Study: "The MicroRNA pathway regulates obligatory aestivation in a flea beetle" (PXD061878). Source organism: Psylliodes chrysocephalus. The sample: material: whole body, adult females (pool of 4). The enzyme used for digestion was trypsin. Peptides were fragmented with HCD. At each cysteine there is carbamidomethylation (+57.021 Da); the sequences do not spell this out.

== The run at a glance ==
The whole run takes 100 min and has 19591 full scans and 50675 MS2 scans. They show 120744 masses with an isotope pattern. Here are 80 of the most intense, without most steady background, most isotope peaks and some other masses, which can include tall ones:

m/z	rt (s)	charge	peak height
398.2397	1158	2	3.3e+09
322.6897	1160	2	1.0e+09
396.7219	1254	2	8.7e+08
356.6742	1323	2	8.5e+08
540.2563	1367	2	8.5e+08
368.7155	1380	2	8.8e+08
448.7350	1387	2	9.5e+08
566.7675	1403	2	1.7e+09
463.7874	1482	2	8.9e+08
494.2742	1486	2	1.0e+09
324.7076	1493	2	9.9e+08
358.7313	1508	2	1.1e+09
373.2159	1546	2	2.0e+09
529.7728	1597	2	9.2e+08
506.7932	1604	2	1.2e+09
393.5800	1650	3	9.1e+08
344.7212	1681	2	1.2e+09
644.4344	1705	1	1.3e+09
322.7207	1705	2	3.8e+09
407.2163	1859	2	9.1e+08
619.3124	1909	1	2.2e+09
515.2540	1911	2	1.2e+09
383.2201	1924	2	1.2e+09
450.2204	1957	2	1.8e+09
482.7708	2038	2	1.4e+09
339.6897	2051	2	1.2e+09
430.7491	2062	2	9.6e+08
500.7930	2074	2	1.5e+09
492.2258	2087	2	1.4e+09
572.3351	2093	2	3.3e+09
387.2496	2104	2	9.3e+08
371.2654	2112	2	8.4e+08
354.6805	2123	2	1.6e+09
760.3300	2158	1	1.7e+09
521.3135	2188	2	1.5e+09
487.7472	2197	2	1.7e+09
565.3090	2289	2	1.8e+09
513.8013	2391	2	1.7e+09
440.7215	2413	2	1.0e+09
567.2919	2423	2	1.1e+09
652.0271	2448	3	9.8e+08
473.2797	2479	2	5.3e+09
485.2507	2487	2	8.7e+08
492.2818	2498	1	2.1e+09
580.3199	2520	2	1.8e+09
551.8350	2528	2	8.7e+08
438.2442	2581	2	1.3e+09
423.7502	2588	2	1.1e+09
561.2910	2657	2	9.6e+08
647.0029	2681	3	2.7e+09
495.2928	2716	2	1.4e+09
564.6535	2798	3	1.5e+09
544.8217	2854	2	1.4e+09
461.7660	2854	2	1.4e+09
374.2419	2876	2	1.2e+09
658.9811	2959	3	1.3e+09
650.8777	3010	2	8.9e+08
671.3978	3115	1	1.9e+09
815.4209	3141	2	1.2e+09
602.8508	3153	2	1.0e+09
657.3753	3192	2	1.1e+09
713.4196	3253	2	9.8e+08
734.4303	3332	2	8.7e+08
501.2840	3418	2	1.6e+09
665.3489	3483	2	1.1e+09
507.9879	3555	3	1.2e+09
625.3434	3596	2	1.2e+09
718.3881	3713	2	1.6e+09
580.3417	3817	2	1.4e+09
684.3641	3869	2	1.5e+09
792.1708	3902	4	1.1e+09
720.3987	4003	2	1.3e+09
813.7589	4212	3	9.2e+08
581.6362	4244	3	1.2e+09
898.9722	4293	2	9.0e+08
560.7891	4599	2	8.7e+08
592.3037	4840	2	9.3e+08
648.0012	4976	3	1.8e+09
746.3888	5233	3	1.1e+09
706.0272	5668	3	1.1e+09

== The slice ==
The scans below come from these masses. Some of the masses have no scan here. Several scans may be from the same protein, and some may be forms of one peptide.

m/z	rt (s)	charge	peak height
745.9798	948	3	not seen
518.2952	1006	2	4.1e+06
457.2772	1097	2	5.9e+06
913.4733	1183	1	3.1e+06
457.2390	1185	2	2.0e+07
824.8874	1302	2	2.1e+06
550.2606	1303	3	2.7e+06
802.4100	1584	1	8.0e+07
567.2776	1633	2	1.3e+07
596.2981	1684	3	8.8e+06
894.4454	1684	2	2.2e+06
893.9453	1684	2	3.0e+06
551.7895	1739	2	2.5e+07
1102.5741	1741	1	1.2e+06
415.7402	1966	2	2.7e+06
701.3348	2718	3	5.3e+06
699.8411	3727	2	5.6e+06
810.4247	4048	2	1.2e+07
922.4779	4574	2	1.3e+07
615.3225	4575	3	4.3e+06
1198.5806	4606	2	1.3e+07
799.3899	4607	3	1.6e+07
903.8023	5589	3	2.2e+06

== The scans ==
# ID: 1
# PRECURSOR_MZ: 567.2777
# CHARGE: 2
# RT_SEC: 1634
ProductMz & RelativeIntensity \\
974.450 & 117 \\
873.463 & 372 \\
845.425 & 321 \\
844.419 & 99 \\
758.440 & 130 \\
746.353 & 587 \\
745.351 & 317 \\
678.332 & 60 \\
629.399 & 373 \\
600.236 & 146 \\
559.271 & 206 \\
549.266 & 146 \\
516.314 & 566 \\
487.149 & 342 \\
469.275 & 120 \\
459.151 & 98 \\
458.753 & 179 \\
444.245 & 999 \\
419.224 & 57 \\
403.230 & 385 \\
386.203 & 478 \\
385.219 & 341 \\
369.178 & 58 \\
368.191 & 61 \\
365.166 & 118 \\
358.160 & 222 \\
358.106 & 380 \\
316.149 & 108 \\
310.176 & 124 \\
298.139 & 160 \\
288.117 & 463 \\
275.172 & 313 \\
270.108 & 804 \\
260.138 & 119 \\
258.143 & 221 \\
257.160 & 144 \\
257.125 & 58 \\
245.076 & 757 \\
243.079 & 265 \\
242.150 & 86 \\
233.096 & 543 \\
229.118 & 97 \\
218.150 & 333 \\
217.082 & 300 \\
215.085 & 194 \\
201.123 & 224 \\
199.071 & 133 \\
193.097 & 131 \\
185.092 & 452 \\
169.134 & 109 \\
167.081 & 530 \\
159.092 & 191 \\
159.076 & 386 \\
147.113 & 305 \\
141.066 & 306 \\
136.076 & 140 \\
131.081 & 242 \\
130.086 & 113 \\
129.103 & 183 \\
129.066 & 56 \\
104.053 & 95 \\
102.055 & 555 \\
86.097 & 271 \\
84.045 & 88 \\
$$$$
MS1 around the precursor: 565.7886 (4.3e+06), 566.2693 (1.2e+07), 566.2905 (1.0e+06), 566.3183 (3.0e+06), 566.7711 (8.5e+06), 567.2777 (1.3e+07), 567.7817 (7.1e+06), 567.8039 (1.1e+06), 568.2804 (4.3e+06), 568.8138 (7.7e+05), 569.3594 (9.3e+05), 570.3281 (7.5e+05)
Candidate peptides:
- EMDELIQQK (high)
From: Uncharacterized protein (PSYICH_LOCUS8518, A0A9P0GG61)
Marked peaks: 147.113 [y1] | 275.172 [y2] | 403.230 [y3] | 516.314 [y4] | 629.399 [y5] | 758.440 [y6] | 873.463 [y7] | 129.103 [y1-H2O] | 130.086 [y1-NH3] | 257.160 [y2-H2O] | 258.143 [y2-NH3] | 385.219 [y3-H2O] | 386.203 [y3-NH3] | 243.079 [b2-H2O] | 358.106 [b3-H2O] | 487.149 [b4-H2O] | 600.236 [b5-H2O] | 102.055 [a1] | 233.096 [a2] | 358.160 [internal DEL] | 84.045 [E-H2O immonium] | 86.097 [L/I immonium] | 104.053 [M immonium]
Probable second peptide in the scan: ASEVWDPEAK, charge 2, m/z 566.27; its peaks: 159.076 [b2] | 218.150 [y2] | 288.117 [b3] | 444.245 [y4] | 559.271 [y5] | 745.351 [y6] | 844.419 [y7]

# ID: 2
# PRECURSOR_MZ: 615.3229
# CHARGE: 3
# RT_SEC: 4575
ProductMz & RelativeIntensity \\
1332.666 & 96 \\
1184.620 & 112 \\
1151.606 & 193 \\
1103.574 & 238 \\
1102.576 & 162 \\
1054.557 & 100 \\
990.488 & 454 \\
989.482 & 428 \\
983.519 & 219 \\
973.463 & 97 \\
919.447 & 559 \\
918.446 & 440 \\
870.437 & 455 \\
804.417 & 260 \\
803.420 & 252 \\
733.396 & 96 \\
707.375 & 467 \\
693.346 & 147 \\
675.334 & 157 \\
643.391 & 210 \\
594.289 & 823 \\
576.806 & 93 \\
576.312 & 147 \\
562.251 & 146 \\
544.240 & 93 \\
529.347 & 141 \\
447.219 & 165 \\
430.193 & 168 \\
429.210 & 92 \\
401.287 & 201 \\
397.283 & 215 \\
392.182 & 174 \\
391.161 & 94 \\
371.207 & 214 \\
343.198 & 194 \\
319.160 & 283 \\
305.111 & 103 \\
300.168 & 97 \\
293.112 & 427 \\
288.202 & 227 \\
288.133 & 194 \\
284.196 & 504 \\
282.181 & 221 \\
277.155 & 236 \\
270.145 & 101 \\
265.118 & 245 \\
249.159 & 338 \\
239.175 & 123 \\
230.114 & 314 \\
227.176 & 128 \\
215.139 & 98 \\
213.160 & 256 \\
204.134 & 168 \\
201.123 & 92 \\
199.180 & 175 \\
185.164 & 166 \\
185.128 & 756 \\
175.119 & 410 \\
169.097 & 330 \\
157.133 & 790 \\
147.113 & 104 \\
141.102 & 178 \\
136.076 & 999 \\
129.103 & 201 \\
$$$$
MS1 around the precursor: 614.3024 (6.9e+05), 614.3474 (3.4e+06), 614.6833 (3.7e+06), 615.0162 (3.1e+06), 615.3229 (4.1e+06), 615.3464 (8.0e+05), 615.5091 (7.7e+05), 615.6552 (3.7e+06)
Candidate peptides:
- YEVSTIPALYIFQDGK (high)
From: Thioredoxin domain-containing protein (PSYICH_LOCUS1583, A0A9P0G7Z7)
Marked peaks: 147.113 [y1] | 204.134 [y2] | 319.160 [y3] | 447.219 [y4] | 594.289 [y5] | 707.375 [y6] | 870.437 [y7] | 983.519 [y8] | 1054.557 [y9] | 1151.606 [y10] | 576.312 [y10++] | 293.112 [b2] | 392.182 [b3] | 693.346 [b6] | 129.103 [y1-H2O] | 429.210 [y4-H2O] | 430.193 [y4-NH3] | 562.251 [b5-H2O] | 675.334 [b6-H2O] | 265.118 [a2] | 282.181 [internal IPA] | 391.161 [internal FQD] | 136.076 [Y immonium]
Probable second peptide in the scan: ALVLLTQLADCNQLLR, charge 3, m/z 614.35; its peaks: 175.119 [y1] | 185.128 [b2] | 284.196 [b3] | 288.202 [y2] | 397.283 [b4] | 401.287 [y3] | 529.347 [y4] | 643.391 [y5] | 803.420 [y6] | 918.446 [y7] | 989.482 [y8]

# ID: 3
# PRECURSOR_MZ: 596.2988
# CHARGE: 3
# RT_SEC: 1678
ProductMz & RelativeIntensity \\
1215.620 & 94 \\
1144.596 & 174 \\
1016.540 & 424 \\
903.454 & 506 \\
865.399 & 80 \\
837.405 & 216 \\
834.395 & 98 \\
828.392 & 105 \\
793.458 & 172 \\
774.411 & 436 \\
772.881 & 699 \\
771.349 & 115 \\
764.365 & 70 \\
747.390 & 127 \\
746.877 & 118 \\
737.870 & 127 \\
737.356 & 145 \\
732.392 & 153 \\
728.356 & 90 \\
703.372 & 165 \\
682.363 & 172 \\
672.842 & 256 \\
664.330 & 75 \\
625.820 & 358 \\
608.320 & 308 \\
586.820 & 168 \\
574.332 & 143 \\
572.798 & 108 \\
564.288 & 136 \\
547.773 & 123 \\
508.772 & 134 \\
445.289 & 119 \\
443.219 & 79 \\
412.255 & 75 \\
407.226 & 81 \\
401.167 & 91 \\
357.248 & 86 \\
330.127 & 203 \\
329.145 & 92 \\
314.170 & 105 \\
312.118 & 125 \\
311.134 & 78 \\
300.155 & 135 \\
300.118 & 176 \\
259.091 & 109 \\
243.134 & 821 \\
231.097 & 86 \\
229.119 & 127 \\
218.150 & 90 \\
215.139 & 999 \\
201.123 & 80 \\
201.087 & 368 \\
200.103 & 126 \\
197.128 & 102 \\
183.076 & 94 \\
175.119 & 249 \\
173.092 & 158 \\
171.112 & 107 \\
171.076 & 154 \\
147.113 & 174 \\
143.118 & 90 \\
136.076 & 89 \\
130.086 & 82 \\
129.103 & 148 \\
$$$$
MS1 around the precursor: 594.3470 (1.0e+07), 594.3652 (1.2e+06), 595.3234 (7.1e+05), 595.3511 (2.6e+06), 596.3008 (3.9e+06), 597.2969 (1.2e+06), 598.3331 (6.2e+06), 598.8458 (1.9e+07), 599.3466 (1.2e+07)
Candidate peptides:
- LEAEEAQLEAEEAAKR (high)
From: Uncharacterized protein (PSYICH_LOCUS8518, A0A9P0GG61)
Marked peaks: 175.119 [y1] | 445.289 [y4] | 574.332 [y5] | 703.372 [y6] | 774.411 [y7] | 903.454 [y8] | 1016.540 [y9] | 508.772 [y9++] | 1144.596 [y10] | 572.798 [y10++] | 1215.620 [y11] | 608.320 [y11++] | 672.842 [y12++] | 737.356 [y13++] | 772.881 [y14++] | 837.405 [y15++] | 243.134 [b2] | 314.170 [b3] | 443.219 [b4] | 771.349 [b7] | 564.288 [y10-NH3++] | 664.330 [y12-NH3++] | 728.356 [y13-H2O++] | 764.365 [y14-NH3++] | 828.392 [y15-H2O++] | 215.139 [a2] | 173.092 [internal EA-CO] | 183.076 [internal EA-H2O] | 200.103 [internal AQ] | 201.087 [internal EA] | 231.097 [internal EE-CO] | 259.091 [internal EE] | 311.134 [internal EAQ-H2O] | 312.118 [internal EAE-H2O] | 329.145 [internal EAQ] | 330.127 [internal EAE] | 401.167 [internal AEEA]

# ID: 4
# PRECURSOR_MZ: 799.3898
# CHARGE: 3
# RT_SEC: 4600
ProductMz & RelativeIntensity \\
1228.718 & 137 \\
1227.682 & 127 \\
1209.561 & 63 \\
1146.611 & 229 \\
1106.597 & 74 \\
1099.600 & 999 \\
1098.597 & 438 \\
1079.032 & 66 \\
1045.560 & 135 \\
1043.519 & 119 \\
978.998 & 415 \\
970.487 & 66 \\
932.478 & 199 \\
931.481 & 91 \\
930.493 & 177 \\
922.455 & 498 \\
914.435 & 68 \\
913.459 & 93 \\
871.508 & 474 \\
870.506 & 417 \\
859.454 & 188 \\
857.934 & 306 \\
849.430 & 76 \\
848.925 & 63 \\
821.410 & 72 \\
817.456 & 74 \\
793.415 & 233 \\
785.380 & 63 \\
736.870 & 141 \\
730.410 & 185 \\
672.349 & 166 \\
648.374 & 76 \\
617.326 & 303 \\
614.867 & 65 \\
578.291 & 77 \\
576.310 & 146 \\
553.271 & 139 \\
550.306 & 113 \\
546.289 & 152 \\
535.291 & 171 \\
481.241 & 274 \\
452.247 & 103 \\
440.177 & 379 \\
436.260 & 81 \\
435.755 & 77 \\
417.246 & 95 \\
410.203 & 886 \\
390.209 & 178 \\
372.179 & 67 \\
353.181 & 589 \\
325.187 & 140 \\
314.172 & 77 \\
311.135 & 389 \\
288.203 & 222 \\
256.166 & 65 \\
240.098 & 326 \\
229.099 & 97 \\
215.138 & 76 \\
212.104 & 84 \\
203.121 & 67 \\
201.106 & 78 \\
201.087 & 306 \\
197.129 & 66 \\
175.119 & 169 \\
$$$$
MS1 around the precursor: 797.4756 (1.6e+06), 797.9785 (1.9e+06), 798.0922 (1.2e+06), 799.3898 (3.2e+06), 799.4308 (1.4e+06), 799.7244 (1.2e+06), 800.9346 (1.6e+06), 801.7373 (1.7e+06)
Candidate peptides:
- (-17.03)-QQAELEELERQEAELAELER (high)
From: Uncharacterized protein (PSYICH_LOCUS8518, A0A9P0GG61)
Marked peaks: 175.119 [y1] | 417.246 [y3] | 546.289 [y4] | 617.326 [y5] | 730.410 [y6] | 859.454 [y7] | 930.493 [y8] | 672.349 [y11++] | 736.870 [y12++] | 793.415 [y13++] | 857.934 [y14++] | 922.455 [y15++] | 978.998 [y16++] | 1043.519 [y17++] | 1079.032 [y18++] | 240.098 [b2] | 311.135 [b3] | 440.177 [b4] | 913.459 [y8-NH3] | 848.925 [y14-H2O++] | 970.487 [y16-NH3++] | 212.104 [a2] | 314.172 [internal AEL] | 372.179 [internal ELE] | 849.430 [y14-H2O++ iso1]

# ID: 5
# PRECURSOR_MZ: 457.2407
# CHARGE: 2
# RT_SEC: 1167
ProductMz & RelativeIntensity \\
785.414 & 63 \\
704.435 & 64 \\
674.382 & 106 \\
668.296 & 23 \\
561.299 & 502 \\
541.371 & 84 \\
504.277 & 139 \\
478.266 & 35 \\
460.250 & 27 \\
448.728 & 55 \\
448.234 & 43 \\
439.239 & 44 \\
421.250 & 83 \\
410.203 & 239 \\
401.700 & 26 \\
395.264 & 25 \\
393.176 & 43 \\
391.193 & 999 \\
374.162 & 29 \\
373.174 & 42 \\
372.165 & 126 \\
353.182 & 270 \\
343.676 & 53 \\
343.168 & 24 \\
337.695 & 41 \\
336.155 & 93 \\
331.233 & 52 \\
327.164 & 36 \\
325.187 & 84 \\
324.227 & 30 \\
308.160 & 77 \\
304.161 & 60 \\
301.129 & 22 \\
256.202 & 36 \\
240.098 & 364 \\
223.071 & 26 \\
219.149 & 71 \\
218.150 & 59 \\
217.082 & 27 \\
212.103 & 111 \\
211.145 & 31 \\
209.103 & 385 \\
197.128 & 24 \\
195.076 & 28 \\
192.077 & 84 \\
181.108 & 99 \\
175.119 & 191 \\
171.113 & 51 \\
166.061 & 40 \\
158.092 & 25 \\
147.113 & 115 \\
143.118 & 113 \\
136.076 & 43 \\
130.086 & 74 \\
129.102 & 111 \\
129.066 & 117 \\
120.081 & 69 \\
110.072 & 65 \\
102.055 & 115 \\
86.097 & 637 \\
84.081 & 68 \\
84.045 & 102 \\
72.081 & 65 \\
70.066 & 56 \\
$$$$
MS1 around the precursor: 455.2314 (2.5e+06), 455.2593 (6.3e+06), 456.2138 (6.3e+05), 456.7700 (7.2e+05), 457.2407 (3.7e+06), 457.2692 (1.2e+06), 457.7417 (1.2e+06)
Candidate peptides:
- GLGPEVEGR (fairly high)
From: Uncharacterized protein (PSYICH_LOCUS3702, A0A9P0CQK8)
Marked peaks: 175.119 [y1] | 460.250 [y4] | 343.676 [y6++] | 171.113 [b2] | 325.187 [b4] | 158.092 [y1-NH3] | 343.168 [y3-H2O] | 143.118 [a2] | 448.234 [prec-H2O++] | 448.728 [prec-NH3++] | 70.066 [P immonium] | 72.081 [V immonium] | 84.045 [E-H2O immonium] | 86.097 [L/I immonium] | 102.055 [E immonium]
Probable second peptide in the scan: AHYPILAK, charge 2, m/z 456.77; its peaks: 147.113 [y1] | 209.103 [b2] | 218.150 [y2] | 331.233 [y3] | 372.165 [b3] | 541.371 [y5] | 704.435 [y6]

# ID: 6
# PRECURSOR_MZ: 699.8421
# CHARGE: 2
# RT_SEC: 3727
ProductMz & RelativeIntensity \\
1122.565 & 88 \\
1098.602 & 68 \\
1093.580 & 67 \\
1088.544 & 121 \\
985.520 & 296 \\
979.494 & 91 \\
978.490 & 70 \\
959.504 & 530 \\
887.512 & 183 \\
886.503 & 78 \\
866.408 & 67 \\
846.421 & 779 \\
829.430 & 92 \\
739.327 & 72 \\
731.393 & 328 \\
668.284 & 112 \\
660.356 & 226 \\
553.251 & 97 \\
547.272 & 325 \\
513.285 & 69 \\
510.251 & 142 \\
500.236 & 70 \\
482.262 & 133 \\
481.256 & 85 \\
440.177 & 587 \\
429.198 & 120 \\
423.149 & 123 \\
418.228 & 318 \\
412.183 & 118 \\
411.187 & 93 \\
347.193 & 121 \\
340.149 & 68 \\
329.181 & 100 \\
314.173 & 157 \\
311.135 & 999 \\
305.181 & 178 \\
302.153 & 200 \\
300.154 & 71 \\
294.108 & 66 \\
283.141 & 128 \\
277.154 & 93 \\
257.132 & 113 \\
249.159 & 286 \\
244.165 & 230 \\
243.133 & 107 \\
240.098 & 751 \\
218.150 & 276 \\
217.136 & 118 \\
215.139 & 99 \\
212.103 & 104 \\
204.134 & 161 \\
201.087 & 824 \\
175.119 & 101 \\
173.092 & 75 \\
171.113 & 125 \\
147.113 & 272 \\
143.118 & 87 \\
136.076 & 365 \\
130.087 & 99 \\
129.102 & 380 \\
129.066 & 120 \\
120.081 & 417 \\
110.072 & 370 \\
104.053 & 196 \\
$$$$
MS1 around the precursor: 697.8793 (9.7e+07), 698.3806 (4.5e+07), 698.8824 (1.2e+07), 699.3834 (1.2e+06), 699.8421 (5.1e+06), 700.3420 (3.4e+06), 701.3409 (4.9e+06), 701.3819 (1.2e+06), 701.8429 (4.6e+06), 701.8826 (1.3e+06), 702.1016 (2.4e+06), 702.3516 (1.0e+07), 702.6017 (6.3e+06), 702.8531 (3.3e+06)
Candidate peptides:
- (-17.03)-QQAELDALEAEAK (high)
From: Uncharacterized protein (PSYICH_LOCUS8518, A0A9P0GG61)
Marked peaks: 147.113 [y1] | 218.150 [y2] | 347.193 [y3] | 418.228 [y4] | 547.272 [y5] | 660.356 [y6] | 731.393 [y7] | 846.421 [y8] | 959.504 [y9] | 1088.544 [y10] | 240.098 [b2] | 311.135 [b3] | 440.177 [b4] | 668.284 [b6] | 739.327 [b7] | 129.102 [y1-H2O] | 130.087 [y1-NH3] | 329.181 [y3-H2O] | 294.108 [b3-NH3] | 423.149 [b4-NH3] | 212.103 [a2] | 283.141 [a3] | 412.183 [a4] | 173.092 [internal AE-CO] | 201.087 [internal AE] | 215.139 [internal EL-CO] | 243.133 [internal EL] | 300.154 [internal LDA] | 314.173 [internal AEL] | 429.198 [internal AELD]
Probable second peptide in the scan: GLMIGVELVEDPK, charge 2, m/z 700.38; its peaks: 171.113 [b2] | 244.165 [y2] | 302.153 [b3] | 829.430 [y7] | 985.520 [y9] | 1098.602 [y10]

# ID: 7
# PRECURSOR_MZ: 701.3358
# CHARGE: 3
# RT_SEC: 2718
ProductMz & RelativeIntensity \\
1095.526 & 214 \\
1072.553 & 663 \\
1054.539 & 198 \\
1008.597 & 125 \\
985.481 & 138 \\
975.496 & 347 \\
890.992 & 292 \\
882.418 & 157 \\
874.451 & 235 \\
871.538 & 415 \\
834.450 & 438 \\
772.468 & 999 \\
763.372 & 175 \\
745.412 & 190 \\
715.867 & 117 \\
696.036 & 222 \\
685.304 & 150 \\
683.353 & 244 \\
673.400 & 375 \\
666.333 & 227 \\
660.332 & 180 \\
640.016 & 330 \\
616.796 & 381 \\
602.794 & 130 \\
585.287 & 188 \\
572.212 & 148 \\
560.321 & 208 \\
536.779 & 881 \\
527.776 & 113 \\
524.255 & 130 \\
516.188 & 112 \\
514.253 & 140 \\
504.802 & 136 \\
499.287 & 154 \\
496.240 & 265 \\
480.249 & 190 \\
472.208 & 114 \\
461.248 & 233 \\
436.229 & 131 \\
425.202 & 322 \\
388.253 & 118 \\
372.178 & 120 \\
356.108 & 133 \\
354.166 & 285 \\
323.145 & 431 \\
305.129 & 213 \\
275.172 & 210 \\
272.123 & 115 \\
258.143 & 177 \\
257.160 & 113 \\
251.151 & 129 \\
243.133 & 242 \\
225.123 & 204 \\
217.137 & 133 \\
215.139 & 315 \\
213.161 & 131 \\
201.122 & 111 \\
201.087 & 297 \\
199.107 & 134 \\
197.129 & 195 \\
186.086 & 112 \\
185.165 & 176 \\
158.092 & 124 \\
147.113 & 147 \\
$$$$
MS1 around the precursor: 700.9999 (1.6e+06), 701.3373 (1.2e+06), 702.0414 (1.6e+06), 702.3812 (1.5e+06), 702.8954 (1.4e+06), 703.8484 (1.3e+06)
Candidate peptides:
- ELEAAAEEDAPTEEDLIQK picked at isotope +1 (high)
From: Uncharacterized protein (PSYICH_LOCUS8518, A0A9P0GG61)
Marked peaks: 147.113 [y1] | 275.172 [y2] | 388.253 [y3] | 745.412 [y6] | 874.451 [y7] | 975.496 [y8] | 1072.553 [y9] | 536.779 [y9++] | 243.133 [b2] | 372.178 [b3] | 514.253 [b5] | 585.287 [b6] | 257.160 [y2-H2O] | 258.143 [y2-NH3] | 1054.539 [y9-H2O] | 527.776 [y9-H2O++] | 225.123 [b2-H2O] | 354.166 [b3-H2O] | 425.202 [b4-H2O] | 496.240 [b5-H2O] | 215.139 [a2] | 272.123 [internal EAA] | 685.304 [internal PTEEDL]

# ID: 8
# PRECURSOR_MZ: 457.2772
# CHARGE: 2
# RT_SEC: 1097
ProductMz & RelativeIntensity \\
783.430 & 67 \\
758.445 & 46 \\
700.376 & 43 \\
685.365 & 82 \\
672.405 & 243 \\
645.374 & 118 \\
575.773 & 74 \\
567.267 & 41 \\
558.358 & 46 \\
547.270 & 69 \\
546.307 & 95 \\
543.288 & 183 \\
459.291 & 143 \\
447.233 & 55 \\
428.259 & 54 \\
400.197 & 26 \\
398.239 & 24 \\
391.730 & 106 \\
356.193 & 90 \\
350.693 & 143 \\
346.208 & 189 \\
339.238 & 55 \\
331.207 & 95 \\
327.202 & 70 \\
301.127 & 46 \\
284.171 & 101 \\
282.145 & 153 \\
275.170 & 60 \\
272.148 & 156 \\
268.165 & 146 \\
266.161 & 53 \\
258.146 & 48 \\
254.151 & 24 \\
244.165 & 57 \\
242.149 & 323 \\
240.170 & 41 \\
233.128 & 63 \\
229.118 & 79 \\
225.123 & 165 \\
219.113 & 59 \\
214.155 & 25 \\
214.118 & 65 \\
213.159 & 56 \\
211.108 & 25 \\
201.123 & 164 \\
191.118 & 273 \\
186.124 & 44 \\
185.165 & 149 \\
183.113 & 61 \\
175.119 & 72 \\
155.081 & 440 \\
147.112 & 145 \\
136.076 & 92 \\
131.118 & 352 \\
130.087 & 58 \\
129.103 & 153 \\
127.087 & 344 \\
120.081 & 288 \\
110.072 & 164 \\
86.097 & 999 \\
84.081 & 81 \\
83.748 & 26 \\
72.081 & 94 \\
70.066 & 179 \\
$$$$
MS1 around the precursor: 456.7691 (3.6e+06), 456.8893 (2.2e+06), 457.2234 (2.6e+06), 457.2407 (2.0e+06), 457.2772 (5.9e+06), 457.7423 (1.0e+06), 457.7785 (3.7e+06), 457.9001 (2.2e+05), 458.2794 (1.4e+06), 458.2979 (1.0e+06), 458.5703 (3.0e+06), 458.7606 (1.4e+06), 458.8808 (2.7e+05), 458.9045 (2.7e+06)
Candidate peptides:
- LQNVIAQK (high)
From: Thioredoxin domain-containing protein (PSYICH_LOCUS1583, A0A9P0G7Z7)
Marked peaks: 147.112 [y1] | 275.170 [y2] | 346.208 [y3] | 459.291 [y4] | 558.358 [y5] | 672.405 [y6] | 242.149 [b2] | 356.193 [b3] | 129.103 [y1-H2O] | 130.087 [y1-NH3] | 258.146 [y2-NH3] | 783.430 [y7-NH3] | 225.123 [b2-NH3] | 214.155 [a2] | 327.202 [internal NVI] | 398.239 [internal NVIA] | 72.081 [V immonium] | 84.081 [K-NH3 immonium] | 86.097 [L/I immonium]

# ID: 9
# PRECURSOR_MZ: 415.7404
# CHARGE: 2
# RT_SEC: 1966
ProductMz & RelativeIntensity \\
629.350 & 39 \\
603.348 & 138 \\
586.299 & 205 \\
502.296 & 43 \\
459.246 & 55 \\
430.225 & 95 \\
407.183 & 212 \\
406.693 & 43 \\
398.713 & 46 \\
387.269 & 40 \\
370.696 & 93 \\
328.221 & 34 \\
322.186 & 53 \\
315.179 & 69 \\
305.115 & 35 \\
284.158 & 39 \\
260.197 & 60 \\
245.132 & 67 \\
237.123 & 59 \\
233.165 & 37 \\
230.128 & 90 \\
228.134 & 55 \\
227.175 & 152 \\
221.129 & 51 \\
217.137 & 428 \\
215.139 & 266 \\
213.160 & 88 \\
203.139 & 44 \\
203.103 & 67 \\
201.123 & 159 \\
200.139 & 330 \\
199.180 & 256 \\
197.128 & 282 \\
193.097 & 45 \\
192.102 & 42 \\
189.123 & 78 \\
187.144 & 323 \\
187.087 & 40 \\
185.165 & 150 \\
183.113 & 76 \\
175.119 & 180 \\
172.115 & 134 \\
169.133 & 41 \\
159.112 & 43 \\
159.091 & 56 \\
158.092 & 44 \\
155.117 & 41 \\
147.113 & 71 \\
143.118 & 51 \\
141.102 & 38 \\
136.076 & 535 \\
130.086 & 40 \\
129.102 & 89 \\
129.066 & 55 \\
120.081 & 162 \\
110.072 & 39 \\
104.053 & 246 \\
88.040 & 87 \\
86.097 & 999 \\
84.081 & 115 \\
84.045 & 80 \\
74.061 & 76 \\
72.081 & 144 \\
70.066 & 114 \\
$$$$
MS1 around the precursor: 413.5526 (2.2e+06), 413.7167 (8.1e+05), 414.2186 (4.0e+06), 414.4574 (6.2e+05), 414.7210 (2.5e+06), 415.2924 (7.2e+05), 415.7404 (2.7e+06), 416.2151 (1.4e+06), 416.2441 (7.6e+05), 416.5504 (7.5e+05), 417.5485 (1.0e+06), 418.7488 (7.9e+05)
Candidate peptides:
- NLTDLVR (fairly high)
From: AP-3 complex subunit delta (PSYICH_LOCUS11893, A0A9P0D132)
Marked peaks: 175.119 [y1] | 387.269 [y3] | 502.296 [y4] | 603.348 [y5] | 228.134 [b2] | 158.092 [y1-NH3] | 200.139 [a2] | 72.081 [V immonium] | 74.061 [T immonium] | 86.097 [L/I immonium] | 88.040 [D immonium]

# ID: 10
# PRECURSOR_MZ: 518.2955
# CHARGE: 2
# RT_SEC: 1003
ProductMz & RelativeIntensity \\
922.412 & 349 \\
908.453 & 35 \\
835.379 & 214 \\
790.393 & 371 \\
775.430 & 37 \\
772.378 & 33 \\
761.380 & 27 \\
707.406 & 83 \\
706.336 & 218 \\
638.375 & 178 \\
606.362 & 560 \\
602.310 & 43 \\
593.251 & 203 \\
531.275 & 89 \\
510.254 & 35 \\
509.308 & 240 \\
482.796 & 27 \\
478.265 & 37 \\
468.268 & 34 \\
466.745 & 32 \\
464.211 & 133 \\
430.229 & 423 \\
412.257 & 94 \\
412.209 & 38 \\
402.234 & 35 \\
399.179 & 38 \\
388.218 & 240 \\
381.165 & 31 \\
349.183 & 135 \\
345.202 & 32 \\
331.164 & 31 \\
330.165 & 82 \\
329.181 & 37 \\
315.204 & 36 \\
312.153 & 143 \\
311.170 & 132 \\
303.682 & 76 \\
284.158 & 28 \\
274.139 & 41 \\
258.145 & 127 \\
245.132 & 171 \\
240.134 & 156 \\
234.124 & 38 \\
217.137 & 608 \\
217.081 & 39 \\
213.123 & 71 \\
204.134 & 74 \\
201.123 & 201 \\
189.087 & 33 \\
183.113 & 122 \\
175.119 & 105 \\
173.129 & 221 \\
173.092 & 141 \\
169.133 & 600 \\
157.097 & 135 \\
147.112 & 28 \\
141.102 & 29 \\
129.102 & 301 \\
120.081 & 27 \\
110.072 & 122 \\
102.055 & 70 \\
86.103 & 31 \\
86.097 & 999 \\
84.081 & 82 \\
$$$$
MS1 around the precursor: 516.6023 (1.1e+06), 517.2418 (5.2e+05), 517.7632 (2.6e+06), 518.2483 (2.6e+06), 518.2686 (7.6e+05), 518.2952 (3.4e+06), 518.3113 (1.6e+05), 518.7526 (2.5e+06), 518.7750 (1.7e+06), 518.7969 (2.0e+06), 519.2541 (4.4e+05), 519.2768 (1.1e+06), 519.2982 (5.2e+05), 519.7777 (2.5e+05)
Candidate peptides:
- GVTATPPPPAK (high)
From: Uncharacterized protein (PSYICH_LOCUS3702, A0A9P0CQK8)
Marked peaks: 147.112 [y1] | 315.204 [y3] | 412.257 [y4] | 509.308 [y5] | 606.362 [y6] | 303.682 [y6++] | 707.406 [y7] | 157.097 [b2] | 258.145 [b3] | 329.181 [b4] | 430.229 [b5] | 201.123 [y2-NH3] | 345.202 [y7-H2O++] | 240.134 [b3-H2O] | 311.170 [b4-H2O] | 129.102 [a2] | 402.234 [a5] | 274.139 [internal TAT] | 84.081 [K-NH3 immonium]
Probable second peptide in the scan: ISELEDSSR, charge 2, m/z 518.25; its peaks: 175.119 [y1] | 330.165 [b3] | 349.183 [y3] | 464.211 [y4] | 593.251 [y5] | 706.336 [y6] | 835.379 [y7] | 922.412 [y8]

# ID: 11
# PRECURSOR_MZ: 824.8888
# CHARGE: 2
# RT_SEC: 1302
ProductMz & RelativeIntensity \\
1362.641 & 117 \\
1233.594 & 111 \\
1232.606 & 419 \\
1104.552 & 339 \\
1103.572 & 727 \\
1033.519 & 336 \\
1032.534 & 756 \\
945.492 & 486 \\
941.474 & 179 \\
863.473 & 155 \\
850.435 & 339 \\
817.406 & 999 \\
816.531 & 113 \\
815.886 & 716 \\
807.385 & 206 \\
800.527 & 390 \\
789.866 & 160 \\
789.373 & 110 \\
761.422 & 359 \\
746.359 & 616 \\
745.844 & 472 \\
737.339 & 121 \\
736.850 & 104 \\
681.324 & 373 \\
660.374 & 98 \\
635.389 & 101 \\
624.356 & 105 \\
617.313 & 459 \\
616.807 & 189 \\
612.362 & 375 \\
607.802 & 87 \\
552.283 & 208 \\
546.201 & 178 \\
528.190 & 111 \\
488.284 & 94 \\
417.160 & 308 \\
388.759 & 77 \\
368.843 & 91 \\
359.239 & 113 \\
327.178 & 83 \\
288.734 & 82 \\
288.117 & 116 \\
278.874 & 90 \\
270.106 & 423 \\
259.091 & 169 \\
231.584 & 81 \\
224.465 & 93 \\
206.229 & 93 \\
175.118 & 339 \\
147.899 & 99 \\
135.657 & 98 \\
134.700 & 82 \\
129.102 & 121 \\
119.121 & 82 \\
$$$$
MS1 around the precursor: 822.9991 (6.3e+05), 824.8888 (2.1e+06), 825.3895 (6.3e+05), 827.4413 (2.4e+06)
Candidate peptides:
- ASEEEASKAEEELAR (high)
From: Uncharacterized protein (PSYICH_LOCUS8518, A0A9P0GG61)
Marked peaks: 175.118 [y1] | 359.239 [y3] | 488.284 [y4] | 746.359 [y6] | 817.406 [y7] | 945.492 [y8] | 1032.534 [y9] | 1103.572 [y10] | 552.283 [y10++] | 1232.606 [y11] | 616.807 [y11++] | 681.324 [y12++] | 745.844 [y13++] | 789.373 [y14++] | 288.117 [b3] | 417.160 [b4] | 546.201 [b5] | 607.802 [y11-H2O++] | 736.850 [y13-H2O++] | 737.339 [y13-NH3++] | 270.106 [b3-H2O] | 528.190 [b5-H2O] | 815.886 [prec-H2O++] | 259.091 [internal EE]

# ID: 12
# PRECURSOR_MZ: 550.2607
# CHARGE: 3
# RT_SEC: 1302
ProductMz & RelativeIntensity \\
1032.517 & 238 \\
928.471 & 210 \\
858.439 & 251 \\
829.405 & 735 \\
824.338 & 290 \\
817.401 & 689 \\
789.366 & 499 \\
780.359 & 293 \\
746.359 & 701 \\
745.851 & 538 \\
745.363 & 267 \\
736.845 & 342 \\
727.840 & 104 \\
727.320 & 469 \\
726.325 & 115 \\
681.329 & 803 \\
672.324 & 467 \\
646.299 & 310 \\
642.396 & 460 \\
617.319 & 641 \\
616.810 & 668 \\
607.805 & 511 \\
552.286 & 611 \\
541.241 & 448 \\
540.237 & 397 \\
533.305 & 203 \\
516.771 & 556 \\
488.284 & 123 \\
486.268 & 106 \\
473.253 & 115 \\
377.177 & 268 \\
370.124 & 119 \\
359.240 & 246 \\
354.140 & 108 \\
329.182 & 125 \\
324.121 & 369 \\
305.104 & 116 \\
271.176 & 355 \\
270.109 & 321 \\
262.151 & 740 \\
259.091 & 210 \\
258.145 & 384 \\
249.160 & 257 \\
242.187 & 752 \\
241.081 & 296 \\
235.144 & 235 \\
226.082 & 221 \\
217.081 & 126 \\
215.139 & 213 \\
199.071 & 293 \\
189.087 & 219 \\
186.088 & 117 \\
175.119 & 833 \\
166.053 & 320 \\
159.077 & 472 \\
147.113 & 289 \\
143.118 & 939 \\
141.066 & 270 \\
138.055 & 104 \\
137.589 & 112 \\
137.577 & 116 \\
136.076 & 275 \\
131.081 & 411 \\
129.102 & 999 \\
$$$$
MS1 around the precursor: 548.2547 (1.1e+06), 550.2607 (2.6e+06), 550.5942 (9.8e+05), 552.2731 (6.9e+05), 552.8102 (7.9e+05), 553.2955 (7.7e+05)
The same neutral mass as scan 11, in a different charge state and at about the same time. The peaks in common include that scan's y6, y7, y9, y10++, y11++, y12++, y13++ and y14++.
Candidate peptides:
- ASEEEASKAEEELAR (high)
From: Uncharacterized protein (PSYICH_LOCUS8518, A0A9P0GG61)
Marked peaks: 175.119 [y1] | 359.240 [y3] | 488.284 [y4] | 617.319 [y5] | 746.359 [y6] | 817.401 [y7] | 473.253 [y8++] | 1032.517 [y9] | 516.771 [y9++] | 552.286 [y10++] | 616.810 [y11++] | 681.329 [y12++] | 745.851 [y13++] | 789.366 [y14++] | 159.077 [b2] | 928.471 [y8-NH3] | 607.805 [y11-H2O++] | 672.324 [y12-H2O++] | 736.845 [y13-H2O++] | 780.359 [y14-H2O++] | 141.066 [b2-H2O] | 270.109 [b3-H2O] | 131.081 [a2] | 189.087 [internal SE-CO] | 199.071 [internal SE-H2O] | 217.081 [internal SE] | 241.081 [internal EE-H2O] | 259.091 [internal EE] | 329.182 [internal KAE]

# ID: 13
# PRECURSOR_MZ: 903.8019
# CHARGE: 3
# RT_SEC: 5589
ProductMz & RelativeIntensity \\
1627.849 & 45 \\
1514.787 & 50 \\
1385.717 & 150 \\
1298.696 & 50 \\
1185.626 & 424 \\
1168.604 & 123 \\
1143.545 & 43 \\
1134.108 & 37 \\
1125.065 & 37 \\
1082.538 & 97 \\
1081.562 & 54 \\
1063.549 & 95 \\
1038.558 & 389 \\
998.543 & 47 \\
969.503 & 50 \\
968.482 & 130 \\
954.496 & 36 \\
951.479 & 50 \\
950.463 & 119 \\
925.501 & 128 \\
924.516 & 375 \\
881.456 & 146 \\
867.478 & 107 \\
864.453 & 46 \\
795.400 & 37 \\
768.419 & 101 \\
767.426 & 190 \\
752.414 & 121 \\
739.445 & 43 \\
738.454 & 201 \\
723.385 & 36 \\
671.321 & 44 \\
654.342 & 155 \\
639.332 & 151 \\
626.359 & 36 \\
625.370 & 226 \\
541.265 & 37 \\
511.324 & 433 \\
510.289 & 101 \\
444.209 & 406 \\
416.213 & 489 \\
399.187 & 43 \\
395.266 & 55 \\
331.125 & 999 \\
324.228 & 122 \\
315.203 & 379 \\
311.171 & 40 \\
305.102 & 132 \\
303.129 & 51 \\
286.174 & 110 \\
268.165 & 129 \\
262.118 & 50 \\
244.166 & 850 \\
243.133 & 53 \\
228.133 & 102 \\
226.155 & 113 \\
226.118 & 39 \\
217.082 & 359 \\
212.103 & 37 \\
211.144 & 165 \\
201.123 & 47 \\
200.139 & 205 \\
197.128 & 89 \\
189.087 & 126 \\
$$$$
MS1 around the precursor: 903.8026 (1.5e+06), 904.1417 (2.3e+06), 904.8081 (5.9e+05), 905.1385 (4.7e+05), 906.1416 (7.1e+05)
Candidate peptides:
- SENIPLIADELESLFNGELNPVAPK (high)
From: AP-3 complex subunit delta (PSYICH_LOCUS11893, A0A9P0D132)
Marked peaks: 244.166 [y2] | 315.203 [y3] | 511.324 [y5] | 625.370 [y6] | 738.454 [y7] | 924.516 [y9] | 1038.558 [y10] | 1185.626 [y11] | 1514.787 [y14] | 217.082 [b2] | 331.125 [b3] | 444.209 [b4] | 541.265 [b5] | 654.342 [b6] | 767.426 [b7] | 1082.538 [b10] | 226.155 [y2-H2O] | 1168.604 [y11-NH3] | 189.087 [a2] | 303.129 [a3] | 416.213 [a4] | 197.128 [internal PV] | 200.139 [internal NI-CO] | 201.123 [internal SL] | 211.144 [internal IP] | 212.103 [internal NP] | 228.133 [internal NI] | 243.133 [internal EL] | 262.118 [internal FN] | 268.165 [internal PVA] | 311.171 [internal NPV] | 324.228 [internal IPL] | 395.266 [internal PLIA] | 510.289 [internal PLIAD] | 639.332 [internal PLIADE]

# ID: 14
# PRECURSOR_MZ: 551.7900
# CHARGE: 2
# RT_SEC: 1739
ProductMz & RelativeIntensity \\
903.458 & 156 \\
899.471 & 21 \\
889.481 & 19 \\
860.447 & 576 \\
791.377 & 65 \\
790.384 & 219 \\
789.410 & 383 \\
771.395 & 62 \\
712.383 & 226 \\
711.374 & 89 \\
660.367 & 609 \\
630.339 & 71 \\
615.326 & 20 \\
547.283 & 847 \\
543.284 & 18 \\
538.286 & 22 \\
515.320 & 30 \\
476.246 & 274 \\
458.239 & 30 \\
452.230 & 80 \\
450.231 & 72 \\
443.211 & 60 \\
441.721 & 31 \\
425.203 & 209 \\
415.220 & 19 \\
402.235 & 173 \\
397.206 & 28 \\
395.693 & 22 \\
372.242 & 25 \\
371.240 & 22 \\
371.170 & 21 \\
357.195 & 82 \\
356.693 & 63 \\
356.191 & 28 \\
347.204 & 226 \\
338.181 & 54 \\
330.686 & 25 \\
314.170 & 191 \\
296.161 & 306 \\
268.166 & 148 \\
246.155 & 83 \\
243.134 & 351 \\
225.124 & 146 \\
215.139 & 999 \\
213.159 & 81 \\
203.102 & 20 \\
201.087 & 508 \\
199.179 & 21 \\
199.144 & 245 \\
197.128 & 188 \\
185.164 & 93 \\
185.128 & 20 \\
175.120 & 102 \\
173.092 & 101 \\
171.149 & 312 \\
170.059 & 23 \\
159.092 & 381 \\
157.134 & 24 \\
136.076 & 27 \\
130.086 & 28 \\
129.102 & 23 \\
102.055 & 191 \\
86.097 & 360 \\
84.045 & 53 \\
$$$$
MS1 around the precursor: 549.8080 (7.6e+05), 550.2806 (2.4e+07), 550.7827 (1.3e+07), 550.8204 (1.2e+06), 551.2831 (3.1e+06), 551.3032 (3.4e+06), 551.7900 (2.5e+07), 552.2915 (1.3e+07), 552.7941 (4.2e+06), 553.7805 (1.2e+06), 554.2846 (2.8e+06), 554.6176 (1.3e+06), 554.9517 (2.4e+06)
Candidate peptides:
- ELAELAETAR (high)
From: Uncharacterized protein (PSYICH_LOCUS8518, A0A9P0GG61)
Marked peaks: 175.120 [y1] | 246.155 [y2] | 347.204 [y3] | 476.246 [y4] | 547.283 [y5] | 660.367 [y6] | 330.686 [y6++] | 789.410 [y7] | 860.447 [y8] | 243.134 [b2] | 314.170 [b3] | 443.211 [b4] | 458.239 [y4-H2O] | 771.395 [y7-H2O] | 225.124 [b2-H2O] | 296.161 [b3-H2O] | 425.203 [b4-H2O] | 538.286 [b5-H2O] | 102.055 [a1] | 215.139 [a2] | 415.220 [a4] | 157.134 [internal LA-CO] | 173.092 [internal TA] | 185.128 [internal LA] | 201.087 [internal AE] | 84.045 [E-H2O immonium] | 86.097 [L/I immonium]

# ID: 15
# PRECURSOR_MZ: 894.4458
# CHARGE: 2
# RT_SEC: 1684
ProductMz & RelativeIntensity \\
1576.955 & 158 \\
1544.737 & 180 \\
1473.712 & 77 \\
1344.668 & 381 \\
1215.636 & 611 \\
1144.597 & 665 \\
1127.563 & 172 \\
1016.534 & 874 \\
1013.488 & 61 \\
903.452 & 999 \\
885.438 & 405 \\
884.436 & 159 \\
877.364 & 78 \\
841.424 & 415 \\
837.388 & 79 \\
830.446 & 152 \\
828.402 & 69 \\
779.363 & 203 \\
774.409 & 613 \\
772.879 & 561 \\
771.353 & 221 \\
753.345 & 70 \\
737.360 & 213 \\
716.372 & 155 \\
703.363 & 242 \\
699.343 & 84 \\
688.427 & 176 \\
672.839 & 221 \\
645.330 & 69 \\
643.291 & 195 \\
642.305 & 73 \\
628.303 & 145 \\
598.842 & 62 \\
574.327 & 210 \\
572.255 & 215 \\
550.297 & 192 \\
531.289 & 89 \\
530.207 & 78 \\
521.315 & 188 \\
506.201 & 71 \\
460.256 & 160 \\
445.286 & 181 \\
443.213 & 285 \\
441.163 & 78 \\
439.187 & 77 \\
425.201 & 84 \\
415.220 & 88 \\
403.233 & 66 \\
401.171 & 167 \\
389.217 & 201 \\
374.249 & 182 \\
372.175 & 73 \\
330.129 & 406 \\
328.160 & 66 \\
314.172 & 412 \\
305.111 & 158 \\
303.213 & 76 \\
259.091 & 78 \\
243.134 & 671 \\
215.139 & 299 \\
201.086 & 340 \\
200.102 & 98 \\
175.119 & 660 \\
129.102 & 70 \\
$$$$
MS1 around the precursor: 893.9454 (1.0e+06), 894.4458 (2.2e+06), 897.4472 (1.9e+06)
Candidate peptides:
- LEAEEAQLEAEEAAKR picked at isotope +1 (high)
From: Uncharacterized protein (PSYICH_LOCUS8518, A0A9P0GG61)
Marked peaks: 175.119 [y1] | 303.213 [y2] | 374.249 [y3] | 445.286 [y4] | 574.327 [y5] | 703.363 [y6] | 774.409 [y7] | 903.452 [y8] | 1016.534 [y9] | 1144.597 [y10] | 1215.636 [y11] | 1344.668 [y12] | 672.839 [y12++] | 1473.712 [y13] | 737.360 [y13++] | 1544.737 [y14] | 772.879 [y14++] | 837.388 [y15++] | 243.134 [b2] | 314.172 [b3] | 443.213 [b4] | 572.255 [b5] | 643.291 [b6] | 771.353 [b7] | 884.436 [b8] | 1013.488 [b9] | 1127.563 [y10-NH3] | 828.402 [y15-H2O++] | 425.201 [b4-H2O] | 753.345 [b7-H2O] | 215.139 [a2] | 415.220 [a4] | 885.438 [prec-NH3++] | 200.102 [internal AQ] | 201.086 [internal EA] | 259.091 [internal EE] | 330.129 [internal EAE]

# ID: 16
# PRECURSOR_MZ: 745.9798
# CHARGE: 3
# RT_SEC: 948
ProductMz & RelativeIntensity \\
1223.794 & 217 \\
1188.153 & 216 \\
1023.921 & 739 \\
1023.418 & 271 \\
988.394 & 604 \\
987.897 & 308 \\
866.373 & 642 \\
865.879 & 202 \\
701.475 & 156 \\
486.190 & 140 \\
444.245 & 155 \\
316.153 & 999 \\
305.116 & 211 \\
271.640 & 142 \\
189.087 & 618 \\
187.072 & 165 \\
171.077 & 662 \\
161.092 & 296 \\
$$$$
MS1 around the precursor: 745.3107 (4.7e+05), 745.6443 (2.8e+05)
Candidate peptides:
- STADESESASHEETEAEKPAE picked at isotope +2 (fairly high)
From: Uncharacterized protein (PSYICH_LOCUS3702, A0A9P0CQK8)
Marked peaks: 316.153 [y3] | 444.245 [y4] | 865.879 [y16++] | 987.897 [y18++] | 1023.418 [y19++] | 189.087 [b2] | 171.077 [b2-H2O] | 486.190 [b5-H2O] | 161.092 [a2] | 187.072 [internal AD] | 866.373 [y16++ iso1] | 988.394 [y18++ iso1] | 1023.921 [y19++ iso1]

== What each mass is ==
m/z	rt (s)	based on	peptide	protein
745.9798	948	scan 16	STADESESASHEETEAEKPAE picked at isotope +2	Uncharacterized protein (A0A9P0CQK8)
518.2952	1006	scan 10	GVTATPPPPAK	Uncharacterized protein (A0A9P0CQK8)
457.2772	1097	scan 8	LQNVIAQK	Thioredoxin domain-containing protein (A0A9P0G7Z7)
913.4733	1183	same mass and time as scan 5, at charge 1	GLGPEVEGR	Uncharacterized protein (A0A9P0CQK8)
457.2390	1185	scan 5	GLGPEVEGR	Uncharacterized protein (A0A9P0CQK8)
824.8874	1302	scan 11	ASEEEASKAEEELAR	Uncharacterized protein (A0A9P0GG61)
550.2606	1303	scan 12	ASEEEASKAEEELAR	Uncharacterized protein (A0A9P0GG61)
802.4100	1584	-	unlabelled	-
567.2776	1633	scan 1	EMDELIQQK	Uncharacterized protein (A0A9P0GG61)
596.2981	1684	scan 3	LEAEEAQLEAEEAAKR	Uncharacterized protein (A0A9P0GG61)
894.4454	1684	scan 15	LEAEEAQLEAEEAAKR picked at isotope +1	Uncharacterized protein (A0A9P0GG61)
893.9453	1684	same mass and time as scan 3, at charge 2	LEAEEAQLEAEEAAKR	Uncharacterized protein (A0A9P0GG61)
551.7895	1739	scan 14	ELAELAETAR	Uncharacterized protein (A0A9P0GG61)
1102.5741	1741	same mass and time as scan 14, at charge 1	ELAELAETAR	Uncharacterized protein (A0A9P0GG61)
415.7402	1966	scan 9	NLTDLVR	AP-3 complex subunit delta (A0A9P0D132)
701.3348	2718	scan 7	ELEAAAEEDAPTEEDLIQK picked at isotope +1	Uncharacterized protein (A0A9P0GG61)
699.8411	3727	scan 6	(-17.03)-QQAELDALEAEAK	Uncharacterized protein (A0A9P0GG61)
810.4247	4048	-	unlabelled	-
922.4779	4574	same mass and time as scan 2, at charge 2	YEVSTIPALYIFQDGK	Thioredoxin domain-containing protein (A0A9P0G7Z7)
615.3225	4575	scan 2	YEVSTIPALYIFQDGK	Thioredoxin domain-containing protein (A0A9P0G7Z7)
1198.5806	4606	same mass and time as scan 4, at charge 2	(-17.03)-QQAELEELERQEAELAELER	Uncharacterized protein (A0A9P0GG61)
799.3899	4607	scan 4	(-17.03)-QQAELEELERQEAELAELER	Uncharacterized protein (A0A9P0GG61)
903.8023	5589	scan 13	SENIPLIADELESLFNGELNPVAPK	AP-3 complex subunit delta (A0A9P0D132)

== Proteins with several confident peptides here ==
- Scans 1, 3, 4, 6, 7, 11, 12, 14 and 15: 7 peptides of Uncharacterized protein (PSYICH_LOCUS8518, A0A9P0GG61). These scans cover residues 698-723, 732-798 and 829-837 of its 888 residues.
- Scans 2 and 8: 2 peptides of Thioredoxin domain-containing protein (PSYICH_LOCUS1583, A0A9P0G7Z7). These scans cover residues 69-76 and 97-112 of its 136 residues.
- Scans 5, 10 and 16: 3 peptides of Uncharacterized protein (PSYICH_LOCUS3702, A0A9P0CQK8). These scans cover residues 50-58, 67-77 and 192-212 of its 212 residues.
- Scans 9 and 13: 2 peptides of AP-3 complex subunit delta (PSYICH_LOCUS11893, A0A9P0D132). These scans cover residues 17-23 and 606-630 of its 952 residues.